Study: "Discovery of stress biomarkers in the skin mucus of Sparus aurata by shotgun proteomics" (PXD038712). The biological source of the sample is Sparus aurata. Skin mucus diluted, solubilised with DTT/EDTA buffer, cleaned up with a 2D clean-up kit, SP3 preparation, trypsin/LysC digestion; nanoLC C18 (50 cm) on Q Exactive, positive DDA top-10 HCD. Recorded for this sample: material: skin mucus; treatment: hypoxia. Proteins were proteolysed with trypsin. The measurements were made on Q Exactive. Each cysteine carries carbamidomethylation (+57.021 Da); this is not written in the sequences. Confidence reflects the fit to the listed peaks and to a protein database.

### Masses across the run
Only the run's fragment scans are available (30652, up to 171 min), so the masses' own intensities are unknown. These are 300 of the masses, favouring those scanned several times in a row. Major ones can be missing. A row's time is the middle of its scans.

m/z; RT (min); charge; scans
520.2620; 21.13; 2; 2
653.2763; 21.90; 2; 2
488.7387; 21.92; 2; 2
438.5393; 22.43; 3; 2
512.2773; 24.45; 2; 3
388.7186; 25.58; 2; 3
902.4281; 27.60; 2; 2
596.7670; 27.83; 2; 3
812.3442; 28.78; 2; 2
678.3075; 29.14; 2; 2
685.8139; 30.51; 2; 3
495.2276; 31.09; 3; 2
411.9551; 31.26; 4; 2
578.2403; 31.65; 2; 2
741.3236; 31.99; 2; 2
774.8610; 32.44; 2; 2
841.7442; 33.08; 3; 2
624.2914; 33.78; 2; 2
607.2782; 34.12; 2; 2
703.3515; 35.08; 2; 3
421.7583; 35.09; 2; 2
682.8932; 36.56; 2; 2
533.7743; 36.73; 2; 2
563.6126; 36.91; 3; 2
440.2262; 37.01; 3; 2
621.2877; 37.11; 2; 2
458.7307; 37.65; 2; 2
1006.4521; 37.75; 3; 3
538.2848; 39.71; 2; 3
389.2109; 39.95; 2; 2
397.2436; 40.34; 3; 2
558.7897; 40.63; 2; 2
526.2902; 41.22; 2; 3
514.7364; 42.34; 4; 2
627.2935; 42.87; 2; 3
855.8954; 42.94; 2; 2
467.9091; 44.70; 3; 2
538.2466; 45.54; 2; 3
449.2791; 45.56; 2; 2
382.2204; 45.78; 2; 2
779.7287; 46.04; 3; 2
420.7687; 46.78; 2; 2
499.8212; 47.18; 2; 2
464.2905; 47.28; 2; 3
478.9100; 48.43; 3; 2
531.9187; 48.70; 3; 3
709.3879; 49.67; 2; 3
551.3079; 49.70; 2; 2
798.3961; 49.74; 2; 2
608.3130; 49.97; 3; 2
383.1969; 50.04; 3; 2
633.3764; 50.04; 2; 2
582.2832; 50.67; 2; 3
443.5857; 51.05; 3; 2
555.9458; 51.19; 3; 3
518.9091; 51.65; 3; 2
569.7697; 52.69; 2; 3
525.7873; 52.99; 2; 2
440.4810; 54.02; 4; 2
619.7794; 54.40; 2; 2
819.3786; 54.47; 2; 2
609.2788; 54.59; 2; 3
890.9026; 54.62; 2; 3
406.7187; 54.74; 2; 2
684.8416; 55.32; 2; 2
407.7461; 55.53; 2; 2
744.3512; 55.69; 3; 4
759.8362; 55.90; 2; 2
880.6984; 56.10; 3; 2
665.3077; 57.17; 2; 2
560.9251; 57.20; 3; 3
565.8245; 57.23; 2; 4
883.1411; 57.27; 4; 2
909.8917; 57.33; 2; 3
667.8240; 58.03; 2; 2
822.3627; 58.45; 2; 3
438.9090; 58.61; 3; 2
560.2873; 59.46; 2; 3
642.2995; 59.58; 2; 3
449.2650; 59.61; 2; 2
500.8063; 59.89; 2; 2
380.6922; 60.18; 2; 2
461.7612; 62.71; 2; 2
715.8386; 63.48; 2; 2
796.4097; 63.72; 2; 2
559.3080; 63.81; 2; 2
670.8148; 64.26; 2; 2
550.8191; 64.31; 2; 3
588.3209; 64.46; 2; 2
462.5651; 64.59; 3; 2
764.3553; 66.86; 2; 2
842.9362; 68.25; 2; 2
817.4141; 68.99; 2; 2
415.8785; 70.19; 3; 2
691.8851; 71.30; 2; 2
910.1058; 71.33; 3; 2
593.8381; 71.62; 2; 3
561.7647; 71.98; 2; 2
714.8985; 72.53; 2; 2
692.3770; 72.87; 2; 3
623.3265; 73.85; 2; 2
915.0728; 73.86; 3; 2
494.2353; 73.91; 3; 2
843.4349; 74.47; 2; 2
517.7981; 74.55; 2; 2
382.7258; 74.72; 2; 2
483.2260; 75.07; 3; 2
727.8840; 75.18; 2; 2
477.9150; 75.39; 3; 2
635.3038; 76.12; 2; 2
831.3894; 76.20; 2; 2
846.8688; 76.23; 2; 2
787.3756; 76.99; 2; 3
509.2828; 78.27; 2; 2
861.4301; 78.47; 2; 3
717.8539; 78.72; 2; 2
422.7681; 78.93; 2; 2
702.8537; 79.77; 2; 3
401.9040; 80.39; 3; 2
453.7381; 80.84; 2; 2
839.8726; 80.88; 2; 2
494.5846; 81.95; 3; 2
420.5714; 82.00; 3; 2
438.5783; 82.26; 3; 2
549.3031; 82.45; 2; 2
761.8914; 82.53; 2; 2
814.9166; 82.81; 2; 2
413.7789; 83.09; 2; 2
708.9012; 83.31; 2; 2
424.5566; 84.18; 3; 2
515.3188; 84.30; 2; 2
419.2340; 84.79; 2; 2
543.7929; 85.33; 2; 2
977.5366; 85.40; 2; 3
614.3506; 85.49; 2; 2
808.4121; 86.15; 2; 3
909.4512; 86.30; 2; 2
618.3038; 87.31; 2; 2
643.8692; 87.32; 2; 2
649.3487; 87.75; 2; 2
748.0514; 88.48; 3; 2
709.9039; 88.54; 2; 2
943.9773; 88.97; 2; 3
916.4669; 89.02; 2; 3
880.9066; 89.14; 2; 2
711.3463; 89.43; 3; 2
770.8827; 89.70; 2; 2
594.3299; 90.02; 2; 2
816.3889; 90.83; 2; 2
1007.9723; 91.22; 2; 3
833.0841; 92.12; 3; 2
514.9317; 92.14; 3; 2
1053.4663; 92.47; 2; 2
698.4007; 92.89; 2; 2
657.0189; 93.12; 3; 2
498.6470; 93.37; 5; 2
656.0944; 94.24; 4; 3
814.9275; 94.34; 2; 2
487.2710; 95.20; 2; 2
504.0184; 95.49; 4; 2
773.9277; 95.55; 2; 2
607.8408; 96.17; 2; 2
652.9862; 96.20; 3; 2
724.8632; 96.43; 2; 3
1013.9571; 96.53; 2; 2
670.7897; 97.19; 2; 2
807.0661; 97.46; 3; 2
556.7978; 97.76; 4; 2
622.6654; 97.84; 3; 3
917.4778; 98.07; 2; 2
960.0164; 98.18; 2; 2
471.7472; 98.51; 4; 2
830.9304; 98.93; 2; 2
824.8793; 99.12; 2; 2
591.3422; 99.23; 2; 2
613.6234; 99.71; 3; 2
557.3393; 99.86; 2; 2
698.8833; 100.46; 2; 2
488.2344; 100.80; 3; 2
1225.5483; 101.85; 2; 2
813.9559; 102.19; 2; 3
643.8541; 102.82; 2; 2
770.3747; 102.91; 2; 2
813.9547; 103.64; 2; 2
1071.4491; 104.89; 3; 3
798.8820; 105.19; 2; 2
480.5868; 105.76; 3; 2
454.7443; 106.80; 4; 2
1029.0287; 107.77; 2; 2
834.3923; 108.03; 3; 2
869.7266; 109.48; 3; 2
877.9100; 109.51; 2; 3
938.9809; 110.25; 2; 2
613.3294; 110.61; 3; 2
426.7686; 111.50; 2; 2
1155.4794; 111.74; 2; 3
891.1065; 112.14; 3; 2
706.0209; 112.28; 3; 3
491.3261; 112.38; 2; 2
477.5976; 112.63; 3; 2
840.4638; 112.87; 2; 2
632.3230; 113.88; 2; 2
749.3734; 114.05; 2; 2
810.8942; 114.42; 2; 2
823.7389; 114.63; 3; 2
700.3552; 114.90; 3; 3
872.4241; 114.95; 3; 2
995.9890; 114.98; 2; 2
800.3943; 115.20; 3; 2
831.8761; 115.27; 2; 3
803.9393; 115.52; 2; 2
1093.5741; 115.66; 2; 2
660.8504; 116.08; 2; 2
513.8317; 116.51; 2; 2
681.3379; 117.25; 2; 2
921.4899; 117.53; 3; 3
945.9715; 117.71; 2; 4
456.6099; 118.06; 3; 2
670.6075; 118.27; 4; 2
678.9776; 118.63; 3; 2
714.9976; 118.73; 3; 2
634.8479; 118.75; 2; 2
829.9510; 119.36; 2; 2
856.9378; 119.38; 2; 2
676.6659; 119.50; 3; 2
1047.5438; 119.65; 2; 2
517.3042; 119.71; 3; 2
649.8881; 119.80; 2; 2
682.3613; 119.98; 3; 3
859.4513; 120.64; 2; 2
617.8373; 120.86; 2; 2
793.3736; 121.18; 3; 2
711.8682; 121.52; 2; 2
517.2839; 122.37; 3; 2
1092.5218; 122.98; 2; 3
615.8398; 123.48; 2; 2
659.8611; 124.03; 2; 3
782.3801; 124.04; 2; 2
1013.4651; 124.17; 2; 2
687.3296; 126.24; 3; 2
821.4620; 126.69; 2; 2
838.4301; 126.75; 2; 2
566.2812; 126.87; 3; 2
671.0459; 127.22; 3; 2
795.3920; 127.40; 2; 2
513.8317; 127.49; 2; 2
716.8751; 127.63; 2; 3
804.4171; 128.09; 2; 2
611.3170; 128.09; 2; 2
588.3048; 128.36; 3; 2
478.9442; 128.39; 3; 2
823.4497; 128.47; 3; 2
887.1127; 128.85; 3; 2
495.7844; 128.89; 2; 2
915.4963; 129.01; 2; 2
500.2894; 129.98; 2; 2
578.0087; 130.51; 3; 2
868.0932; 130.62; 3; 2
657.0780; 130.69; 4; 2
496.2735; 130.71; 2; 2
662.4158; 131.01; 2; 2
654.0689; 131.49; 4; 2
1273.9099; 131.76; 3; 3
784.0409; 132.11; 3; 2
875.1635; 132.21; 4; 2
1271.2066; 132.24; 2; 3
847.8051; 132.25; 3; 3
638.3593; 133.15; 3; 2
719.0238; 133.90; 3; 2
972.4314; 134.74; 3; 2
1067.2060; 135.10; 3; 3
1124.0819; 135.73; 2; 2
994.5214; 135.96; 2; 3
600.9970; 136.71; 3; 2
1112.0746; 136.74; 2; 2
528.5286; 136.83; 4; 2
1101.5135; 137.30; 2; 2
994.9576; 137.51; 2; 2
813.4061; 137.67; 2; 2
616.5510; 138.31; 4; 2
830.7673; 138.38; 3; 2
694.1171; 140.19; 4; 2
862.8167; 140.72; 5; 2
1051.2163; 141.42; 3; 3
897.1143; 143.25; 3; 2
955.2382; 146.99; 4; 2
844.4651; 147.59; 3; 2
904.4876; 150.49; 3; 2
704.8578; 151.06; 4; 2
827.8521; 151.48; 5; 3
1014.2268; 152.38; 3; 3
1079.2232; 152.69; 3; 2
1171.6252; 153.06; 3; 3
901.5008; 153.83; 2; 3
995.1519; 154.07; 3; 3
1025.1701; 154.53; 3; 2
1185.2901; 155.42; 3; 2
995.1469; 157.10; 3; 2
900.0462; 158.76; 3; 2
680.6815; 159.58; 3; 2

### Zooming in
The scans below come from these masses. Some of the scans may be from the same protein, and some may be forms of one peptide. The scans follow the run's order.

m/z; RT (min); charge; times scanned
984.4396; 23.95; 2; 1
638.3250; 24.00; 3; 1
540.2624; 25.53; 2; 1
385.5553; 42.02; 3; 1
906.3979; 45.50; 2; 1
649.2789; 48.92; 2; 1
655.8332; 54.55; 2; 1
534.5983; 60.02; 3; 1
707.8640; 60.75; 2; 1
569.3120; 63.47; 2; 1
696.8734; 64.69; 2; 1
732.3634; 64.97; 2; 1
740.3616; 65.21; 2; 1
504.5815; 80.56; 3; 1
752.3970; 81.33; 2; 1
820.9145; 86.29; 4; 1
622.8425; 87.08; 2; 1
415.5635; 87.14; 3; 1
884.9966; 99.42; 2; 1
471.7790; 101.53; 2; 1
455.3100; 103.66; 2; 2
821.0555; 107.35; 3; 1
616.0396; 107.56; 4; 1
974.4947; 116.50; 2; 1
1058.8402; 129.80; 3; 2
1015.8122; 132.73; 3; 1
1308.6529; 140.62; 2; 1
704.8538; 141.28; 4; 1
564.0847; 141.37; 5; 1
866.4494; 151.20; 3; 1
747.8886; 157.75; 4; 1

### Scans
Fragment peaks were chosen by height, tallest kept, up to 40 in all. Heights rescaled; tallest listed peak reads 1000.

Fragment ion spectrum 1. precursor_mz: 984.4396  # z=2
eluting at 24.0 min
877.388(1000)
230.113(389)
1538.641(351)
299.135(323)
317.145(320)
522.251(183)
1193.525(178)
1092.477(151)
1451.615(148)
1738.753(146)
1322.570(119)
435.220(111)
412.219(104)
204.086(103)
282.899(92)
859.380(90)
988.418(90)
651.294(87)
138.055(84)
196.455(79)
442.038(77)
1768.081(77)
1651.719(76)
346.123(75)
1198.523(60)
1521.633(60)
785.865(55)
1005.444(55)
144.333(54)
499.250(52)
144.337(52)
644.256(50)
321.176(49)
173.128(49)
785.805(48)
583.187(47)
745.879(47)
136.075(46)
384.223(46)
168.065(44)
Peak labels: 321.176 [y3]; 435.220 [y5]; 522.251 [y6]; 651.294 [y7]; 877.388 [y9]; 1005.444 [y10]; 1092.477 [y11]; 1193.525 [y12]; 1322.570 [y13]; 1451.615 [y14]; 1538.641 [y15]; 1651.719 [y16]; 1738.753 [y17]; 230.113 [b2]; 317.145 [b3]; 988.418 [y10-NH3]; 299.135 [b3-H2O]; 412.219 [b4-H2O]; 499.250 [b5-H2O]; 346.123 [internal SEE]
Best hit: TQSISEETSQPEESGGSSK - 99%
From: Bridging integrator 2b (bin2b, A0A671V3D0)

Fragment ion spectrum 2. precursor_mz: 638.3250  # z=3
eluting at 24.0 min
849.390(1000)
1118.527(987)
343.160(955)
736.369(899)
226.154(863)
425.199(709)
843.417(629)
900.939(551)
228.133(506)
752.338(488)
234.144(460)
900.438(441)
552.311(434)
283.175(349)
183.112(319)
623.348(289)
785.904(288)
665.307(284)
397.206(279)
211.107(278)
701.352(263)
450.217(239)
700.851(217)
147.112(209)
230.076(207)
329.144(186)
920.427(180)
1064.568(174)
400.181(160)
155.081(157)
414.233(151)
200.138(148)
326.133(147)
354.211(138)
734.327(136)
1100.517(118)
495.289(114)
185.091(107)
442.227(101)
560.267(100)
Peak labels: 147.112 [y1]; 234.144 [y2]; 450.217 [y4]; 665.307 [y6]; 752.338 [y7]; 849.390 [y8]; 425.199 [y8++]; 920.427 [y9]; 1118.527 [y11]; 700.851 [y14++]; 736.369 [y15++]; 785.904 [y16++]; 843.417 [y17++]; 900.438 [y18++]; 228.133 [b2]; 343.160 [b3]; 442.227 [b4]; 1064.568 [b11]; 560.267 [y5-H2O]; 734.327 [y7-H2O]; 1100.517 [y11-H2O]; 211.107 [b2-NH3]; 326.133 [b3-NH3]; 200.138 [a2]; 414.233 [a4]; 155.081 [internal GP]; 185.091 [internal PS]; 226.154 [internal PK]; 230.076 [internal ND]; 283.175 [internal GPK]; 329.144 [internal NDV]; 354.211 [internal AGPK]; 400.181 [internal NDVA]; 495.289 [internal PKPTA]; 701.352 [y14++ isotope]; 900.939 [y18++ isotope]
Best hit: LNDVAGPKPTAPSSQSESK - 99%
From: Heparin binding growth factor (HDGF, A0A671VY78)

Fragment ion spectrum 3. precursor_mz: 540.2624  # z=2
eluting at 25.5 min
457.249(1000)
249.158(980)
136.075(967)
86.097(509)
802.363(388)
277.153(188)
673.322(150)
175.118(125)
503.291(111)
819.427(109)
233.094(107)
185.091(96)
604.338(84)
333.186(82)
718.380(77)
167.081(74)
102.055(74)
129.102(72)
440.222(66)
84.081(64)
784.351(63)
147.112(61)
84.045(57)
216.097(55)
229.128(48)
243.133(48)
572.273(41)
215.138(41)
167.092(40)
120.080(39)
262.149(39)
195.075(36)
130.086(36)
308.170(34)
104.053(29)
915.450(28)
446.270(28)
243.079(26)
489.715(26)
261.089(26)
Peak labels: 175.118 [y1]; 262.149 [y2]; 333.186 [y3]; 446.270 [y4]; 503.291 [y5]; 604.338 [y6]; 718.380 [y7]; 819.427 [y8]; 261.089 [b2]; 243.079 [b2-H2O]; 102.055 [a1]; 233.094 [a2]; 84.045 [immonium E-H2O]; 86.097 [immonium L/I]; 104.053 [immonium M]
Best hit: EMTNTGLASR - 99%
From: Tight junction protein 2a (zona occludens 2) (TJP2, A0A671XIC6)
Probably co-isolated: YIETDPANR, charge 2, m/z 539.76; its peaks: 277.153 [b2]; 457.249 [y4]; 572.273 [y5]; 673.322 [y6]; 802.363 [y7]; 915.450 [y8]

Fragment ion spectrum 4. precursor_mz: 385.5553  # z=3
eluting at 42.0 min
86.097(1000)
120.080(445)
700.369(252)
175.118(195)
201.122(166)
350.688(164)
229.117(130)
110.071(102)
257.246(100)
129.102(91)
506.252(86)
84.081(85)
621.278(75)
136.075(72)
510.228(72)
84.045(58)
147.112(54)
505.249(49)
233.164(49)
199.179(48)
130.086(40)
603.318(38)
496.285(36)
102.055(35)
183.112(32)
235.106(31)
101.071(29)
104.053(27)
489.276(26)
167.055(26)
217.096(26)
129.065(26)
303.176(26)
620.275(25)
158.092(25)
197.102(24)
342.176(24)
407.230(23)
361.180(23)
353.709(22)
Peak labels: 175.118 [y1]; 361.180 [y3]; 489.276 [y4]; 603.318 [y5]; 700.369 [y6]; 350.688 [y6++]; 407.230 [y7++]; 229.117 [b2]; 158.092 [y1-NH3]; 342.176 [y6-NH3++]; 201.122 [a2]; 84.081 [immonium K-NH3]; 86.097 [immonium L/I]
Best hit: IDIIPNKADR - 99%
From: Heat shock protein 90, alpha (cytosolic), class B member 1 (HSP90AB1, A0A671UEE4)

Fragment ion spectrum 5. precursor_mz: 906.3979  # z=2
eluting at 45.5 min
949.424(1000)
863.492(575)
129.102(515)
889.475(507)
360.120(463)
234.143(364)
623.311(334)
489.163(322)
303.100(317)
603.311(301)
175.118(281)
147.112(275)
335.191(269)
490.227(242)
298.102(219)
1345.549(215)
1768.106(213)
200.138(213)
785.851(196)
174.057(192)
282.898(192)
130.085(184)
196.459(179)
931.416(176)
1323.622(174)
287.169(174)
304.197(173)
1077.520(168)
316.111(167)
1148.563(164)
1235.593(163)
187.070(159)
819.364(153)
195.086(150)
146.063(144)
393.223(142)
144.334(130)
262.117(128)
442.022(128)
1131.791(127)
Peak labels: no ion series assigned
Best hit: unidentified

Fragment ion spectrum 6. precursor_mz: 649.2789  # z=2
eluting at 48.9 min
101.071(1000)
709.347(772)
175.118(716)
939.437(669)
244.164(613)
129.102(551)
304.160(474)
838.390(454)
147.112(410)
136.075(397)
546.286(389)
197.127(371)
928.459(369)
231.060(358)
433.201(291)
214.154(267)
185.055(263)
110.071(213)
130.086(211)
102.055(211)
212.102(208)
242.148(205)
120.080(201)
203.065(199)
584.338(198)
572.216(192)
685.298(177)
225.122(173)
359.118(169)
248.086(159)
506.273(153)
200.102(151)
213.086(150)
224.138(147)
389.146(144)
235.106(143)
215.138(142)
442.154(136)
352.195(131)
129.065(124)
Peak labels: 175.118 [y1]; 304.160 [y2]; 433.201 [y3]; 546.286 [y4]; 709.347 [y5]; 838.390 [y6]; 939.437 [y7]; 231.060 [b2]; 359.118 [b3]; 442.154 [b4-H2O]; 203.065 [a2]; 101.071 [immonium Q]; 102.055 [immonium E]; 136.075 [immonium Y]
Best hit: DDQTEYLEER - 99%
From: a variant or close relative of Heat shock protein 90, alpha (cytosolic), class B member 1 (HSP90AB1, A0A671UEE4)

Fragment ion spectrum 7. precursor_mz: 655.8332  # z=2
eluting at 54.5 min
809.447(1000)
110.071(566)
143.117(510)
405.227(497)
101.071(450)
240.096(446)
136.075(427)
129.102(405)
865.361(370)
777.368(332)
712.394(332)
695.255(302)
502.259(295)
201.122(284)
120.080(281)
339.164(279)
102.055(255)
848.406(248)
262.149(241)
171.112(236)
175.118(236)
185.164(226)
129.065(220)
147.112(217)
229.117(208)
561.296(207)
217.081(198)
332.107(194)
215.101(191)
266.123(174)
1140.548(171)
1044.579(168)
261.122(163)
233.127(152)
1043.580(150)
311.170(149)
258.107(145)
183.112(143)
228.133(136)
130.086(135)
Peak labels: 175.118 [y1]; 502.259 [y4]; 712.394 [y6]; 809.447 [y7]; 405.227 [y7++]; 1140.548 [y10]; 171.112 [b2]; 143.117 [a2]; 332.107 [internal DDT]; 102.055 [immonium E]
Best hit: AVDDTPPLPTER - 90%
From: Tight junction protein 2a (zona occludens 2) (TJP2, A0A671XIC6)

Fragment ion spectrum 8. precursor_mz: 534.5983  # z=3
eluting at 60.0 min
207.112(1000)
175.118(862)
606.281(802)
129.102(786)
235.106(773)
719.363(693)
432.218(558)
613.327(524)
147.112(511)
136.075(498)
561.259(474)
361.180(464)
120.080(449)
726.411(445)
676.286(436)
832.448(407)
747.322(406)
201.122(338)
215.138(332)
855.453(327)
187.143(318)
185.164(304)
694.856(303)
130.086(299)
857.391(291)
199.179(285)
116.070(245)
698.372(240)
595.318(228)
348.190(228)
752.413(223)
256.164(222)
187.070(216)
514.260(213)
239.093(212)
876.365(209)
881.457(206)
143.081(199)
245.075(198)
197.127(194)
Peak labels: 175.118 [y1]; 361.180 [y3]; 432.218 [y4]; 561.259 [y5]; 676.286 [y6]; 747.322 [y7]; 876.365 [y8]; 514.260 [b4]; 613.327 [b5]; 726.411 [b6]; 855.453 [b7]; 595.318 [b5-H2O]; 215.138 [a2]
Best hit: EIRDVLEADEAGER - 99%
From: Tyrosine-protein phosphatase non-receptor type 23 (PTPN23, A0A671VJB7)

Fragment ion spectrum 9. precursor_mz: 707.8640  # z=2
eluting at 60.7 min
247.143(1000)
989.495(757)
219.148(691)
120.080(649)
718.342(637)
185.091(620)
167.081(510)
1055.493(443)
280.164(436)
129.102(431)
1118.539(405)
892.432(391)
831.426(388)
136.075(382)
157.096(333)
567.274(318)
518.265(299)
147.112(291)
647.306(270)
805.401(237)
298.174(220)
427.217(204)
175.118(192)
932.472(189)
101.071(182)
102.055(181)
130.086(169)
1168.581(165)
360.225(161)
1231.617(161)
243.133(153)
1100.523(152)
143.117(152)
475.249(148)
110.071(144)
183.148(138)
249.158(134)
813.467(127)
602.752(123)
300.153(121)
Peak labels: 147.112 [y1]; 475.249 [y4]; 805.401 [y8]; 892.432 [y9]; 1055.493 [y10]; 1168.581 [y11]; 247.143 [b2]; 360.225 [b3]; 129.102 [y1-H2O]; 130.086 [y1-NH3]; 219.148 [a2]; 300.153 [internal VEA]; 101.071 [immonium Q]; 102.055 [immonium E]; 120.080 [immonium F]; 136.075 [immonium Y]
Best hit: VFIYSSGSVEAQK - 99%
From: Enolase-phosphatase E1 (ENOPH1, A0A671WKJ3)

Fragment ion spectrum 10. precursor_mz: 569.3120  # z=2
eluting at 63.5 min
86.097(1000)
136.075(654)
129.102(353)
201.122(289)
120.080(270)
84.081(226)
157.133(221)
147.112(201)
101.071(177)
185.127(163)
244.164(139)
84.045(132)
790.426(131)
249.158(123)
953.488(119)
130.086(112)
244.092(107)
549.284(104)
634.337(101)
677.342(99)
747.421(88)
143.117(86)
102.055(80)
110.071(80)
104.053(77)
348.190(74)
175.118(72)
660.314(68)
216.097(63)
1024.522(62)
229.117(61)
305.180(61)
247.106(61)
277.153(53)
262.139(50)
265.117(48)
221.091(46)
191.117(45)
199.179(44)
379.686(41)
Peak labels: 147.112 [y1]; 262.139 [y2]; 549.284 [y5]; 677.342 [y6]; 790.426 [y7]; 953.488 [y8]; 1024.522 [y9]; 185.127 [b2]; 348.190 [b3]; 129.102 [y1-H2O]; 130.086 [y1-NH3]; 660.314 [y6-NH3]; 157.133 [a2]; 201.122 [internal SL]; 216.097 [internal QS]; 229.117 [internal LD]; 249.158 [internal YL-CO]; 277.153 [internal YL]; 84.045 [immonium Q-NH3]; 84.081 [immonium K-NH3]; 86.097 [immonium L/I]; 101.071 [immonium Q]; 136.075 [immonium Y]
Best hit: LAYLQSSLDK - 99%
From: Tyrosine-protein phosphatase non-receptor type 23 (PTPN23, A0A671VJB7)

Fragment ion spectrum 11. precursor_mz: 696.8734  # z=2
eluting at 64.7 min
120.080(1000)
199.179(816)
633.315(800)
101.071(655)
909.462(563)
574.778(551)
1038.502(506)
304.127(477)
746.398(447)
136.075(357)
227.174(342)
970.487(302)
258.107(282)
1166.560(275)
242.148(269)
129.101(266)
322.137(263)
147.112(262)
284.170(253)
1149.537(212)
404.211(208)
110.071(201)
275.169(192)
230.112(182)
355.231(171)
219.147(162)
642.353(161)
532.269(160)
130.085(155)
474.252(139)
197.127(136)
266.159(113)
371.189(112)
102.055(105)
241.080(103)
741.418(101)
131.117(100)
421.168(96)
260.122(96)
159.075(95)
Peak labels: 147.112 [y1]; 275.169 [y3]; 404.211 [y4]; 532.269 [y5]; 633.315 [y6]; 746.398 [y7]; 909.462 [y8]; 1038.502 [y9]; 1166.560 [y10]; 227.174 [b2]; 355.231 [b3]; 129.101 [y1-H2O]; 130.085 [y1-NH3]; 1149.537 [y10-NH3]; 574.778 [y10-H2O++]; 199.179 [a2]; 230.112 [internal TQ]; 242.148 [internal LQ]; 258.107 [internal QE]; 371.189 [internal LQE]; 421.168 [internal QEY]; 101.071 [immonium Q]; 102.055 [immonium E]; 136.075 [immonium Y]
Best hit: ILQEYITQEGAK - 99%
From: AP-1 complex subunit mu-2 (AP1M2, A0A671YQC3)
Probably co-isolated: SSFVNDVTSAVHK, charge 2, m/z 695.85; its peaks: 284.170 [y2]; 322.137 [b3]; 642.353 [y6]; 741.418 [y7]; 970.487 [y9]

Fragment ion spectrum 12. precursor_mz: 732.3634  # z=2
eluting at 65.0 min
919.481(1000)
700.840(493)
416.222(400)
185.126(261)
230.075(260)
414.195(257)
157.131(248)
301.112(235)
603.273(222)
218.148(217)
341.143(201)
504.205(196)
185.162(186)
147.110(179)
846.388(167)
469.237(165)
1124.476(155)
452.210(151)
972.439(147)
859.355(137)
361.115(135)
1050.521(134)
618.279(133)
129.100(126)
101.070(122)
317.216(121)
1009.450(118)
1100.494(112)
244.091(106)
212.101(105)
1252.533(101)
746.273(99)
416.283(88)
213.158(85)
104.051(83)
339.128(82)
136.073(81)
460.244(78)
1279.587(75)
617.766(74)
Peak labels: 147.110 [y1]; 218.148 [y2]; 317.216 [y3]; 416.283 [y4]; 919.481 [y8]; 460.244 [y8++]; 1050.521 [y9]; 1279.587 [y11]; 185.126 [b2]; 414.195 [b4]; 129.100 [y1-H2O]; 157.131 [a2]; 301.112 [internal AND]; 341.143 [internal PNE]; 361.115 [internal NDM]; 504.205 [internal PNEY]; 603.273 [internal PNEYV]; 104.051 [immonium M]; 136.073 [immonium Y]
Best hit: LANDMPNEYVVAK - 99%
From: Tight junction protein 2a (zona occludens 2) (TJP2, A0A671XIC6)
Probably co-isolated: IVQDYLDSDPSGR, charge 2, m/z 732.85; its peaks: 213.158 [b2]; 416.222 [y4]; 618.279 [y6]; 846.388 [y8]; 1009.450 [y9]; 1124.476 [y10]; 1252.533 [y11]

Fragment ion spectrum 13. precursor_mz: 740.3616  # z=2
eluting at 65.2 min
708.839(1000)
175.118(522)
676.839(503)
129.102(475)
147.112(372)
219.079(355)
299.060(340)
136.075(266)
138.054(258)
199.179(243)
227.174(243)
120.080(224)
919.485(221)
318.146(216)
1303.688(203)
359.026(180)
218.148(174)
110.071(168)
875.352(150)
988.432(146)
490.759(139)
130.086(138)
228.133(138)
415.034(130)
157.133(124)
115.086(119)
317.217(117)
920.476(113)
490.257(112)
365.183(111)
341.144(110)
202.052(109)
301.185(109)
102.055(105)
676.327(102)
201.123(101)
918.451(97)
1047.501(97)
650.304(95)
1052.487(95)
Relative to scan 12, the neutral mass is about 16.00 Da heavier. The peaks in common include scan 12's y1, y2, y3 and y8.
Peak labels: 147.112 [y1]; 218.148 [y2]; 317.217 [y3]; 919.485 [y8]; 129.102 [y1-H2O]; 130.086 [y1-NH3]; 201.123 [y2-NH3]; 157.133 [a2]; 102.055 [immonium E]; 136.075 [immonium Y]
Best hit: LANDM[Oxidation]PNEYVVAK - 90%
From: Tight junction protein 2a (zona occludens 2) (TJP2, A0A671XIC6)

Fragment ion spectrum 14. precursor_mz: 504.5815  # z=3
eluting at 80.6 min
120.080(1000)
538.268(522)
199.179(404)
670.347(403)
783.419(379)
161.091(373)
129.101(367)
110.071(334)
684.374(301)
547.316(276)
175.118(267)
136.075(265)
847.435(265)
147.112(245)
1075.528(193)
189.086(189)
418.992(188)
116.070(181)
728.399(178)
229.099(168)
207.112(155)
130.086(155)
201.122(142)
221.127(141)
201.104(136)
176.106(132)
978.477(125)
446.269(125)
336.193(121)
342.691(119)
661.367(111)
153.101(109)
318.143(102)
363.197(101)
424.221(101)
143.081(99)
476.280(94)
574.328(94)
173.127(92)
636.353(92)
Peak labels: 175.118 [y1]; 363.197 [y3]; 476.280 [y4]; 547.316 [y5]; 684.374 [y6]; 342.691 [y6++]; 847.435 [y7]; 424.221 [y7++]; 978.477 [y8]; 1075.528 [y9]; 538.268 [y9++]; 189.086 [b2]; 318.143 [b3-H2O]; 161.091 [a2]; 201.104 [internal PM-CO]; 229.099 [internal PM]; 110.071 [immonium H]; 120.080 [immonium F]; 136.075 [immonium Y]
Best hit: TSFTPMYHAITSR - 99%
From: Glutathione reductase (GSR, A0A671XW88)

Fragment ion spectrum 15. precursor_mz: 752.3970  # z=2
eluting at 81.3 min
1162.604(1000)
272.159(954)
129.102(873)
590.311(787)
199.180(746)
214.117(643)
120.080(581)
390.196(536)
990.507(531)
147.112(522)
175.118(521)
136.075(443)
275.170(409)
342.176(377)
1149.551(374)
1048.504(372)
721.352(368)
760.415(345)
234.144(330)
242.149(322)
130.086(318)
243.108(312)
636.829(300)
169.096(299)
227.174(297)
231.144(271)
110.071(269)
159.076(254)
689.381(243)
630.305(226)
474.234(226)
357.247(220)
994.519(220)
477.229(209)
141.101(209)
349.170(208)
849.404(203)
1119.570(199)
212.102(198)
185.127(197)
Peak labels: 147.112 [y1]; 234.144 [y2]; 349.170 [y3]; 477.229 [y4]; 590.311 [y5]; 721.352 [y6]; 849.404 [y7]; 1048.504 [y9]; 1149.551 [y10]; 227.174 [b2]; 129.102 [y1-H2O]; 130.086 [y1-NH3]; 630.305 [y11-H2O++]; 199.180 [a2]
Best hit: LLQTAQQMLQDSK - 99%
From: protein kinase C (PKN1, A0A671YE33)

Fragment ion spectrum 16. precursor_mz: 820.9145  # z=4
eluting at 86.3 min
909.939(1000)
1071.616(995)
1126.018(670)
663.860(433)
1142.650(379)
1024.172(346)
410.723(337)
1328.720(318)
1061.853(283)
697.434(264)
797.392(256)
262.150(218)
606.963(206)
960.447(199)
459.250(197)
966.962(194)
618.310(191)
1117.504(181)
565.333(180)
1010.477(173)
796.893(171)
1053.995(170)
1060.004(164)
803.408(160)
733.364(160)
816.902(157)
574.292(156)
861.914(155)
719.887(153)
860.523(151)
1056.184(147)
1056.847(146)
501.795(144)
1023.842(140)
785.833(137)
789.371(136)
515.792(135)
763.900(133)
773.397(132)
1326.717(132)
Peak labels: 262.150 [y2]; 618.310 [y10++]; 796.893 [y13++]; 909.939 [y15++]; 606.963 [y15+++]; 966.962 [y16++]; 1010.477 [y17++]; 1053.995 [y18++]; 1126.018 [y20++]; 1023.842 [y27+++]; 1061.853 [y28+++]; 410.723 [b7++]; 459.250 [b8++]; 515.792 [b9++]; 1117.504 [y20-NH3++]; 803.408 [b7-NH3]; 797.392 [y13++ isotope]; 1024.172 [y27+++ isotope]
Best hit: PNLNRPQPIGSSSNPEQQTPFRPPYSESR - 90%
From: Tight junction protein 2a (zona occludens 2) (TJP2, A0A671XIC6)

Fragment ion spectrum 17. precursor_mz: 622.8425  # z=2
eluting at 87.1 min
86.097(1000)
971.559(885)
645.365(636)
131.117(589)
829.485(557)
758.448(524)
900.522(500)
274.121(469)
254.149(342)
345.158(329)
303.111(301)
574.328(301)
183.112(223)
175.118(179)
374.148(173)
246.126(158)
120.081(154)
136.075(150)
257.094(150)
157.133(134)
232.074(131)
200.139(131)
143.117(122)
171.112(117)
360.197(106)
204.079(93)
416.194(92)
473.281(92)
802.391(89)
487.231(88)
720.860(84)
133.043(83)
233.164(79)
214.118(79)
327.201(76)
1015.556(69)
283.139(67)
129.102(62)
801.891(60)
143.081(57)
Peak labels: 175.118 [y1]; 360.197 [y3]; 473.281 [y4]; 574.328 [y5]; 645.365 [y6]; 758.448 [y7]; 829.485 [y8]; 900.522 [y9]; 971.559 [y10]; 274.121 [b2]; 345.158 [b3]; 416.194 [b4]; 487.231 [b5]; 246.126 [a2]; 143.081 [internal AA]; 204.079 [internal CA-CO]; 214.118 [internal AAA]; 232.074 [internal CA]; 303.111 [internal CAA]; 327.201 [internal AAAL]; 374.148 [internal CAAA]; 86.097 [immonium L/I]; 133.043 [immonium C(cam)]
Best hit: LCAAALATLANR - 99%
From: Phosphotransferase (LOC115594786, A0A671VAV2)

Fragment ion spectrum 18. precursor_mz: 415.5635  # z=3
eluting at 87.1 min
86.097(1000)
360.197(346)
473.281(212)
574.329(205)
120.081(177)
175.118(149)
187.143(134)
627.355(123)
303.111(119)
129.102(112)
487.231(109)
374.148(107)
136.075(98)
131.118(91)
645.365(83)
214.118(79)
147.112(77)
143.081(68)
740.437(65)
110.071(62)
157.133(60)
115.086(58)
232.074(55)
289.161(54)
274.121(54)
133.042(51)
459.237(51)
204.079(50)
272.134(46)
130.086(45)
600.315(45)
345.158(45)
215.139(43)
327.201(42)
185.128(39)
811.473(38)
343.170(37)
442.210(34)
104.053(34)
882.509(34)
The same neutral mass as scan 17, at another charge and at about the same time. Recurring here: that scan's b2, b3, b5, y1, y3, y4, y5 and y6.
Peak labels: 175.118 [y1]; 289.161 [y2]; 360.197 [y3]; 473.281 [y4]; 574.329 [y5]; 645.365 [y6]; 274.121 [b2]; 345.158 [b3]; 487.231 [b5]; 600.315 [b6]; 272.134 [y2-NH3]; 343.170 [y3-NH3]; 627.355 [y6-H2O]; 740.437 [y7-H2O]; 811.473 [y8-H2O]; 882.509 [y9-H2O]; 459.237 [a5]; 115.086 [internal AA-CO]; 143.081 [internal AA]; 157.133 [internal AL-CO]; 185.128 [internal AL]; 187.143 [internal TL-CO]; 204.079 [internal CA-CO]; 214.118 [internal AAA]; 215.139 [internal TL]; 232.074 [internal CA]; 303.111 [internal CAA]; 327.201 [internal AAAL]; 374.148 [internal CAAA]; 86.097 [immonium L/I]; 133.042 [immonium C(cam)]
Best hit: LCAAALATLANR - 99%
From: Phosphotransferase (LOC115594786, A0A671VAV2)

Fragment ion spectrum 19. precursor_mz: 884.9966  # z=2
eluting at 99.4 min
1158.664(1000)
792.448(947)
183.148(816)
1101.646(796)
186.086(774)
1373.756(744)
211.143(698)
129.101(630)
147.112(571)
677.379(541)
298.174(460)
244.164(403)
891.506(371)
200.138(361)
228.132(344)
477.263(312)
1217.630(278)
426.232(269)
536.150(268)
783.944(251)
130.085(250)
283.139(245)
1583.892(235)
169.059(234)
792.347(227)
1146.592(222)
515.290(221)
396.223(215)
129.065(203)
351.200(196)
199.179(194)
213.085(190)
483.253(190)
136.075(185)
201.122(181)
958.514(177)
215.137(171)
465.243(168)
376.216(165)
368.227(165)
Peak labels: 147.112 [y1]; 376.216 [y3]; 477.263 [y4]; 677.379 [y6]; 891.506 [y8]; 1101.646 [y10]; 1158.664 [y11]; 1373.756 [y13]; 1583.892 [y15]; 792.448 [y15++]; 186.086 [b2]; 283.139 [b3]; 396.223 [b4]; 483.253 [b5]; 129.101 [y1-H2O]; 130.085 [y1-NH3]; 169.059 [b2-NH3]; 465.243 [b5-H2O]; 368.227 [a4]; 183.148 [internal PL-CO]; 201.122 [internal LS]; 211.143 [internal PL]; 215.137 [internal IT]; 298.174 [internal PLS]; 426.232 [internal QPLS]
Best hit: GQPLSQGPITLSLTTQK - 99%
From: Tyrosine-protein phosphatase non-receptor type 23 (PTPN23, A0A671VJB7)

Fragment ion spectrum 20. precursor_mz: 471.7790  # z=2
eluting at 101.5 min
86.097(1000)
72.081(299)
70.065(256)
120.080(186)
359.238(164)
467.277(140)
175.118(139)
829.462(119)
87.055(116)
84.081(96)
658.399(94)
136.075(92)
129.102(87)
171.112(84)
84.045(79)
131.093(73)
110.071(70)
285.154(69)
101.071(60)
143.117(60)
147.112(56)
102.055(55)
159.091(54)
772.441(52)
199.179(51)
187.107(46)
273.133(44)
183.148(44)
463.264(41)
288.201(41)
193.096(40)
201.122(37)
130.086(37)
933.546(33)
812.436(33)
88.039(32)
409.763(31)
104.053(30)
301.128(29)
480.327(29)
Peak labels: 175.118 [y1]; 288.201 [y2]; 359.238 [y3]; 658.399 [y5]; 772.441 [y6]; 829.462 [y7]; 171.112 [b2]; 285.154 [b3]; 812.436 [y7-NH3]; 143.117 [a2]; 463.264 [precursor-NH3++]; 273.133 [internal NW-CO]; 301.128 [internal NW]; 86.097 [immonium L/I]; 87.055 [immonium N]; 159.091 [immonium W]
Best hit: LGNWLAIR - 99%
From: Tight junction protein 2a (zona occludens 2) (TJP2, A0A671XIC6)

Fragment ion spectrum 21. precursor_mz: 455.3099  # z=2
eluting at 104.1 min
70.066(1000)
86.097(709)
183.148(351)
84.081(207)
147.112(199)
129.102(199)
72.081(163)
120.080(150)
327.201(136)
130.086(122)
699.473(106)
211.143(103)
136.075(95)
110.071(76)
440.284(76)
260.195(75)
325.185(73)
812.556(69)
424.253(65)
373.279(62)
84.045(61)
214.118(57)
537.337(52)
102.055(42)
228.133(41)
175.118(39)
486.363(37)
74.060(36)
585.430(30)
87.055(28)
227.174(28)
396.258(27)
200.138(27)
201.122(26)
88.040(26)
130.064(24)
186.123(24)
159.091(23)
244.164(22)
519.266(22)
Peak labels: 147.112 [y1]; 260.195 [y2]; 373.279 [y3]; 486.363 [y4]; 585.430 [y5]; 699.473 [y6]; 812.556 [y7]; 211.143 [b2]; 325.185 [b3]; 424.253 [b4]; 537.337 [b5]; 129.102 [y1-H2O]; 130.086 [y1-NH3]; 183.148 [a2]; 396.258 [a4]; 186.123 [internal NV-CO]; 200.138 [internal LN-CO]; 214.118 [internal NV]; 227.174 [internal LL]; 228.133 [internal LN]; 327.201 [internal LNV]; 440.284 [internal LNVL]; 70.066 [immonium P]; 72.081 [immonium V]; 84.081 [immonium K-NH3]; 86.097 [immonium L/I]; 87.055 [immonium N]
Best hit: PLNVLLLK - 99%
From: Tight junction protein 2a (zona occludens 2) (TJP2, A0A671XIC6)

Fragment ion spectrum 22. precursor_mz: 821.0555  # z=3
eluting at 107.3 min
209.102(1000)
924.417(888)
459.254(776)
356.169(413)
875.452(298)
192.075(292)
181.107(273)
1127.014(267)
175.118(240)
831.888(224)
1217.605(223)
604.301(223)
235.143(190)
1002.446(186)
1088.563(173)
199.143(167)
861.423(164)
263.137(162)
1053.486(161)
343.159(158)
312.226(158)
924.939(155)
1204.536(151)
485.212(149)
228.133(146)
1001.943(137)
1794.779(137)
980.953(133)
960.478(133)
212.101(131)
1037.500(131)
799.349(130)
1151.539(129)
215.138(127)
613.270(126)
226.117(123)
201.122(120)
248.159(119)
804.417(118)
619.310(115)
Peak labels: 248.159 [y2]; 459.254 [y4]; 861.423 [y7]; 960.478 [y8]; 831.888 [y15++]; 924.939 [y16++]; 1053.486 [y18++]; 1127.014 [y19++]; 209.102 [b2]; 356.169 [b3]; 485.212 [b4]; 613.270 [b5]; 799.349 [b6]; 1001.943 [b17++]; 181.107 [a2]; 199.143 [internal VV]; 212.101 [internal PN]; 215.138 [internal LT]; 228.133 [internal GGL]; 1002.446 [b17++ isotope]
Best hit: AHFEQWGGLTDCVVMRDPNTK - 90%
From: Heterogeneous nuclear ribonucleoprotein A1b (HNRNPA1L2, A0A671X7L2)

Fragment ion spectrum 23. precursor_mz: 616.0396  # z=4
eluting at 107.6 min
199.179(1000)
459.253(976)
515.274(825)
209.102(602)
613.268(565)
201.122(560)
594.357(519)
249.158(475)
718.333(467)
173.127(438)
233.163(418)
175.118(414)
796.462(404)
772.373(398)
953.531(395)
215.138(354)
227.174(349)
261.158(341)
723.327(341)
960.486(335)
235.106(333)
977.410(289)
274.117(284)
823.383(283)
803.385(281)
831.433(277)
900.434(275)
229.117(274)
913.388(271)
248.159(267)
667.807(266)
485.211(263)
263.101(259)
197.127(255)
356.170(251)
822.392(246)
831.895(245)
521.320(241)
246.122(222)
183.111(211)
The same neutral mass as scan 22, at another charge and at about the same time. Recurring here: scan 22's b2, b3, b4, b5, y2, y4, y8 and y15++.
Peak labels: 248.159 [y2]; 459.253 [y4]; 960.486 [y8]; 667.807 [y11++]; 718.333 [y12++]; 803.385 [y14++]; 831.895 [y15++]; 209.102 [b2]; 356.170 [b3]; 485.211 [b4]; 613.268 [b5]; 913.388 [b8]; 823.383 [y15-NH3++]
Best hit: AHFEQWGGLTDCVVMRDPNTK - 99%
From: Heterogeneous nuclear ribonucleoprotein A1b (HNRNPA1L2, A0A671X7L2)

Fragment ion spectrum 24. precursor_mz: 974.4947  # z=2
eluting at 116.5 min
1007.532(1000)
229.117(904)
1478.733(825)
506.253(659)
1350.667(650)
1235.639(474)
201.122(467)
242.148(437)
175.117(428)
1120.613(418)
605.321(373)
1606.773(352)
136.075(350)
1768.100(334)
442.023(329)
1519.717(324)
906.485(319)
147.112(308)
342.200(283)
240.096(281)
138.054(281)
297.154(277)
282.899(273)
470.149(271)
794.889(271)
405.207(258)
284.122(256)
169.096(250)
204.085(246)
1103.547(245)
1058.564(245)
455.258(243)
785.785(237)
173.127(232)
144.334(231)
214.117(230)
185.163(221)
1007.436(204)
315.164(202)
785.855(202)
Peak labels: 175.117 [y1]; 405.207 [y3]; 506.253 [y4]; 605.321 [y5]; 906.485 [y8]; 1007.532 [y9]; 1120.613 [y10]; 1235.639 [y11]; 1350.667 [y12]; 1478.733 [y13]; 1606.773 [y14]; 229.117 [b2]; 342.200 [b3]; 794.889 [y14-H2O++]; 201.122 [a2]; 242.148 [internal IQ]
Best hit: DLIQQDDITSTLVTTER - 99%
From: Tyrosine-protein phosphatase non-receptor type 23 (PTPN23, A0A671VJB7)

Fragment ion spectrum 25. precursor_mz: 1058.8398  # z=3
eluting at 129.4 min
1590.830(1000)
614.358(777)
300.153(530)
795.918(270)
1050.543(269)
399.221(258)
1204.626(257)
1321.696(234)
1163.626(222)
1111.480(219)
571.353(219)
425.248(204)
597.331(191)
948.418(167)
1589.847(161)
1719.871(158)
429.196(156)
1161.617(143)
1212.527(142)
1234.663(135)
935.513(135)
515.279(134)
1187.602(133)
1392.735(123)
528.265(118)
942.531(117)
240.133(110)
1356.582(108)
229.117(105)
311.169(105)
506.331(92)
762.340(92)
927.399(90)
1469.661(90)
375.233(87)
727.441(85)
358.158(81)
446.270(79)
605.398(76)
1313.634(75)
Peak labels: 375.233 [y3]; 446.270 [y4]; 614.358 [y6]; 727.441 [y7]; 942.531 [y9]; 1204.626 [y11]; 515.279 [b5]; 762.340 [b7]; 948.418 [b8]; 1111.480 [b9]; 1212.527 [b10]; 1356.582 [b12]; 1469.661 [b13]; 597.331 [y6-NH3]; 1187.602 [y11-NH3]; 927.399 [b17-H2O++]; 240.133 [internal PAA]; 311.169 [internal PAAA]; 358.158 [internal LED]
Best hit: KGETVSCWYTGSLEDGTVFDTNIPAAAR[Deamidated]K - 40%; alternatively anything else - 60%
From: peptidylprolyl isomerase (FKBP3, A0A671YNT9), if the peptide is right

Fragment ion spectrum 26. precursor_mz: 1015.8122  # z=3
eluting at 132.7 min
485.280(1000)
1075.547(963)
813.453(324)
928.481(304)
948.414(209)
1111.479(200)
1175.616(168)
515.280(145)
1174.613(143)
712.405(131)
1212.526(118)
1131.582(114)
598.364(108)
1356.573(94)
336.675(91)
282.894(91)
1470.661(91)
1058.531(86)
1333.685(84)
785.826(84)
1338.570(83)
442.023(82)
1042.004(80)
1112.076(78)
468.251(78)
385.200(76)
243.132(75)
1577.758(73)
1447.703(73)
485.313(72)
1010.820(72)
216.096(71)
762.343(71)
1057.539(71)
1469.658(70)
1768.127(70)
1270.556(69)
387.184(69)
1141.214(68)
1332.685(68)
Peak labels: 485.280 [y5]; 598.364 [y6]; 712.405 [y7]; 813.453 [y8]; 928.481 [y9]; 1075.547 [y10]; 1174.613 [y11]; 1332.685 [y13]; 1447.703 [y14]; 515.280 [b5]; 762.343 [b7]; 948.414 [b8]; 1111.479 [b9]; 1212.526 [b10]; 1356.573 [b12]; 1469.658 [b13]; 468.251 [y5-NH3]; 1057.539 [y10-H2O]; 1338.570 [b12-H2O]; 216.096 [internal TN]; 243.132 [internal LE]; 387.184 [internal GETV]; 1175.616 [y11 isotope]; 1333.685 [y13 isotope]; 1470.661 [b13 isotope]
Best hit: KGETVSCWYTGSLEDGTVFDTNIPAAAR - 99%
From: peptidylprolyl isomerase (FKBP3, A0A671YNT9)

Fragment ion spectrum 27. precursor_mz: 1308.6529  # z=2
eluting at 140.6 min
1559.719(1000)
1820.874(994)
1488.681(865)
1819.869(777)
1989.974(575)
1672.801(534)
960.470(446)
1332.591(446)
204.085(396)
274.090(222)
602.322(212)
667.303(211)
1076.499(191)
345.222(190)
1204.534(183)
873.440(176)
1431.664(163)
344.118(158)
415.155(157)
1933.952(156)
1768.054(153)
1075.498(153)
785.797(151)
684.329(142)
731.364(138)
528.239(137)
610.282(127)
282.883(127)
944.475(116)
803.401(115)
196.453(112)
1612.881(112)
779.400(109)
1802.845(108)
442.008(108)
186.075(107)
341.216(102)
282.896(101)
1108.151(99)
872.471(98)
Peak labels: 345.222 [y3]; 602.322 [y5]; 731.364 [y6]; 873.440 [y8]; 960.470 [y9]; 1075.498 [y10]; 1204.534 [y11]; 1332.591 [y12]; 1431.664 [y13]; 1488.681 [y14]; 1559.719 [y15]; 1672.801 [y16]; 1819.869 [y17]; 1989.974 [y19]; 528.239 [b6]; 684.329 [b8]; 944.475 [b10]; 1802.845 [y17-NH3]; 610.282 [b7-NH3]; 667.303 [b8-NH3]; 779.400 [b9-H2O]; 341.216 [internal IAGV]; 344.118 [internal GGND]; 1076.499 [y10 isotope]; 1820.874 [y17 isotope]
Best hit: LAGGNDVGIFIAGVQEDSAAEQEGLR - 99%
From: Tight junction protein 2a (zona occludens 2) (TJP2, A0A671XIC6)

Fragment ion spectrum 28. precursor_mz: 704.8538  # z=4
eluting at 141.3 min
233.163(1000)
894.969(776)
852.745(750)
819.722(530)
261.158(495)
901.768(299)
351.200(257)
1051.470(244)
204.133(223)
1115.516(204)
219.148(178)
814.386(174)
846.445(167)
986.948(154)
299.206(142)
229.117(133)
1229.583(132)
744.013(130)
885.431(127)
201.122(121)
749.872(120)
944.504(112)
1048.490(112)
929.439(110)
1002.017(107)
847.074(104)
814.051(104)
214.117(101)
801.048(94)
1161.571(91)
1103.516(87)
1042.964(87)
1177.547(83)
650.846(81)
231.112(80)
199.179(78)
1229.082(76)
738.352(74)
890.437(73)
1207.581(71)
Peak labels: 204.133 [y2]; 351.200 [y3]; 890.437 [y7]; 1161.571 [y9]; 749.872 [y12++]; 814.386 [y13++]; 929.439 [y15++]; 986.948 [y16++]; 1051.470 [y17++]; 1115.516 [y18++]; 744.013 [y18+++]; 1229.082 [y21++]; 819.722 [y21+++]; 852.745 [y22+++]; 901.768 [y23+++]; 261.158 [b2]; 1042.964 [y17-NH3++]; 233.163 [a2]; 214.117 [internal VGG]; 299.206 [internal GIK]; 1229.583 [y21++ isotope]
Best hit: IFVGGIKEDTEESHLRDYFTQFGK - 99%
From: Heterogeneous nuclear ribonucleoprotein A1b (HNRNPA1L2, A0A671X7L2)

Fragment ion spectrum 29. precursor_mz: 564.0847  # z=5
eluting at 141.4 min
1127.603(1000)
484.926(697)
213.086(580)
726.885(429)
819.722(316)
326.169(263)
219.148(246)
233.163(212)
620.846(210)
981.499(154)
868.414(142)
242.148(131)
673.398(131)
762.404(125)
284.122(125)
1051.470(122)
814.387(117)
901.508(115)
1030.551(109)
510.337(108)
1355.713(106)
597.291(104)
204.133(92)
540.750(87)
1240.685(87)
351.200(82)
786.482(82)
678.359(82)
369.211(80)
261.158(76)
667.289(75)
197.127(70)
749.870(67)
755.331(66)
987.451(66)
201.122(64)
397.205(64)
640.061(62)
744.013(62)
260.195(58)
Same neutral mass as scan 28, at another charge and at about the same time. Shared peaks include that scan's b2, y2, y3, y12++, y13++, y17++, y18+++ and y21+++.
Peak labels: 204.133 [y2]; 351.200 [y3]; 749.870 [y12++]; 814.387 [y13++]; 1051.470 [y17++]; 744.013 [y18+++]; 819.722 [y21+++]; 261.158 [b2]; 987.451 [y8-H2O]; 233.163 [a2]
Best hit: IFVGGIKEDTEESHLRDYFTQFGK - 90%
From: Heterogeneous nuclear ribonucleoprotein A1b (HNRNPA1L2, A0A671X7L2)

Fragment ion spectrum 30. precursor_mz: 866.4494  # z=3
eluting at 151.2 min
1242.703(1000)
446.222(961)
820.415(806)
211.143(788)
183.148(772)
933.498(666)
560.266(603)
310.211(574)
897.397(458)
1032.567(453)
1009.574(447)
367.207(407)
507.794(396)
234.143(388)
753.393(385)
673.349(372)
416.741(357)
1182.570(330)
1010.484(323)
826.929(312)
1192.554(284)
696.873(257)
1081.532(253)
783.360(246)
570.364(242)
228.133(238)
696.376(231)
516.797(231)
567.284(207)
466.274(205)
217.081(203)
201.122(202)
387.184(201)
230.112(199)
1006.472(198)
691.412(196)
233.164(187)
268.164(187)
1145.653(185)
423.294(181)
Peak labels: 234.143 [y2]; 446.222 [y4]; 560.266 [y5]; 673.349 [y6]; 820.415 [y7]; 933.498 [y8]; 1032.567 [y9]; 1145.653 [y10]; 1242.703 [y11]; 387.184 [b4]; 1006.472 [b9]; 1192.554 [b10]; 183.148 [internal PI-CO]; 211.143 [internal PI]; 217.081 [internal DT]; 228.133 [internal LN]; 230.112 [internal TQ]; 310.211 [internal PIV]; 423.294 [internal PIVI]; 570.364 [internal PIVIF]
Best hit: AVDTLNYTQWYPIVIFLNPDSK - 99%
From: Tight junction protein 2a (zona occludens 2) (TJP2, A0A671XIC6)
Probably co-isolated: RAALPSHVVTMLDNFPTNLHPMSQFSAAITALNSESSFAR, charge 5, m/z 866.64; its peaks: 567.284 [y5]; 783.360 [y7]; 897.397 [y8]; 1010.484 [y9]; 1182.570 [y11]

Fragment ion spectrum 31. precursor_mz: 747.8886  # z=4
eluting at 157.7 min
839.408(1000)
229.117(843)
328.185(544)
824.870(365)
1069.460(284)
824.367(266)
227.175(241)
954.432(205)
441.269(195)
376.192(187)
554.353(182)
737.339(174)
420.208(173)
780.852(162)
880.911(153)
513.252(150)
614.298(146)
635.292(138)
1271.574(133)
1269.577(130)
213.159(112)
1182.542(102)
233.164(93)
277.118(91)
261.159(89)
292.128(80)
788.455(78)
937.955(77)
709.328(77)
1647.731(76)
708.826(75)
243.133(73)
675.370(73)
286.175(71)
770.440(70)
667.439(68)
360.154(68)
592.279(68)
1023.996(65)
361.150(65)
Peak labels: 376.192 [y3]; 513.252 [y4]; 614.298 [y5]; 839.408 [y7]; 420.208 [y7++]; 954.432 [y8]; 1069.460 [y9]; 1182.542 [y10]; 1269.577 [y11]; 635.292 [y11++]; 708.826 [y12++]; 737.339 [y13++]; 780.852 [y14++]; 1647.731 [y15]; 824.367 [y15++]; 880.911 [y16++]; 229.117 [b2]; 328.185 [b3]; 441.269 [b4]; 554.353 [b5]; 667.439 [b6]; 213.159 [internal LV]; 227.175 [internal IL]; 233.164 [internal LF-CO]; 261.159 [internal LF]; 277.118 [internal FE]; 286.175 [internal TAL]; 292.128 [internal SGF]; 709.328 [y12++ isotope]; 824.870 [y15++ isotope]
Best hit: DLVILLFETALLSSGFSLDDPQTHSNR - 99%
From: Heat shock protein 90, alpha (cytosolic), class B member 1 (HSP90AB1, A0A671UEE4)

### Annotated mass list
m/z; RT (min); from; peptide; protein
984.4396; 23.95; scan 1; TQSISEETSQPEESGGSSK; bin2b
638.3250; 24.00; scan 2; LNDVAGPKPTAPSSQSESK; HDGF
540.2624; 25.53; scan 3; EMTNTGLASR; TJP2
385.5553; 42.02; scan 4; IDIIPNKADR; HSP90AB1
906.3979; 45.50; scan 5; unknown; -
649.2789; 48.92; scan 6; DDQTEYLEER; a variant or close relative of HSP90AB1
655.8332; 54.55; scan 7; AVDDTPPLPTER; TJP2
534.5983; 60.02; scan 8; EIRDVLEADEAGER; PTPN23
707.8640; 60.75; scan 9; VFIYSSGSVEAQK; ENOPH1
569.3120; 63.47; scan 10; LAYLQSSLDK; PTPN23
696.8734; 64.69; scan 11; ILQEYITQEGAK; AP1M2
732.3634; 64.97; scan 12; LANDMPNEYVVAK; TJP2
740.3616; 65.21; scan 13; LANDM[Oxidation]PNEYVVAK; TJP2
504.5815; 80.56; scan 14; TSFTPMYHAITSR; GSR
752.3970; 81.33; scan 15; LLQTAQQMLQDSK; PKN1
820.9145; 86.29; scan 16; PNLNRPQPIGSSSNPEQQTPFRPPYSESR; TJP2
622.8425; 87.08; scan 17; LCAAALATLANR; Phosphotransferase (A0A671VAV2)
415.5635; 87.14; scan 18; LCAAALATLANR; Phosphotransferase (A0A671VAV2)
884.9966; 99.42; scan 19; GQPLSQGPITLSLTTQK; PTPN23
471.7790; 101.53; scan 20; LGNWLAIR; TJP2
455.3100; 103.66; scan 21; PLNVLLLK; TJP2
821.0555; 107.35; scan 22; AHFEQWGGLTDCVVMRDPNTK; HNRNPA1L2
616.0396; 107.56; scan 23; AHFEQWGGLTDCVVMRDPNTK; HNRNPA1L2
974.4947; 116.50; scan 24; DLIQQDDITSTLVTTER; PTPN23
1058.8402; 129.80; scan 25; KGETVSCWYTGSLEDGTVFDTNIPAAAR[Deamidated]K (only a guess); FKBP3, if the peptide is right
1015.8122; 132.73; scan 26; KGETVSCWYTGSLEDGTVFDTNIPAAAR; FKBP3
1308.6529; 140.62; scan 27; LAGGNDVGIFIAGVQEDSAAEQEGLR; TJP2
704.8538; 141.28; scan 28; IFVGGIKEDTEESHLRDYFTQFGK; HNRNPA1L2
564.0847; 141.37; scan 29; IFVGGIKEDTEESHLRDYFTQFGK; HNRNPA1L2
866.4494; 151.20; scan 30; AVDTLNYTQWYPIVIFLNPDSK; TJP2
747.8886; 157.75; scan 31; DLVILLFETALLSSGFSLDDPQTHSNR; HSP90AB1

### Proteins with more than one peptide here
- Scans 3, 7, 12, 13, 16, 20, 21, 27 and 30: 8 peptides of Tight junction protein 2a (zona occludens 2) (TJP2, A0A671XIC6). These scans cover residues 424-431, 450-459, 583-594, 650-675, 767-774, 875-887, 925-946 and 1247-1275 of its 1307 residues.
- Scans 4, 6 and 31: 3 peptides of Heat shock protein 90, alpha (cytosolic), class B member 1 (HSP90AB1, A0A671UEE4) or of its close relatives.
- Scans 8, 10, 19 and 24: 4 peptides of Tyrosine-protein phosphatase non-receptor type 23 (PTPN23, A0A671VJB7). These scans cover residues 270-279, 458-471, 581-597 and 1573-1589 of its 1940 residues.
- Scans 22, 23, 28 and 29: 2 peptides of Heterogeneous nuclear ribonucleoprotein A1b (HNRNPA1L2, A0A671X7L2). These scans cover residues 31-51 and 106-129 of its 344 residues.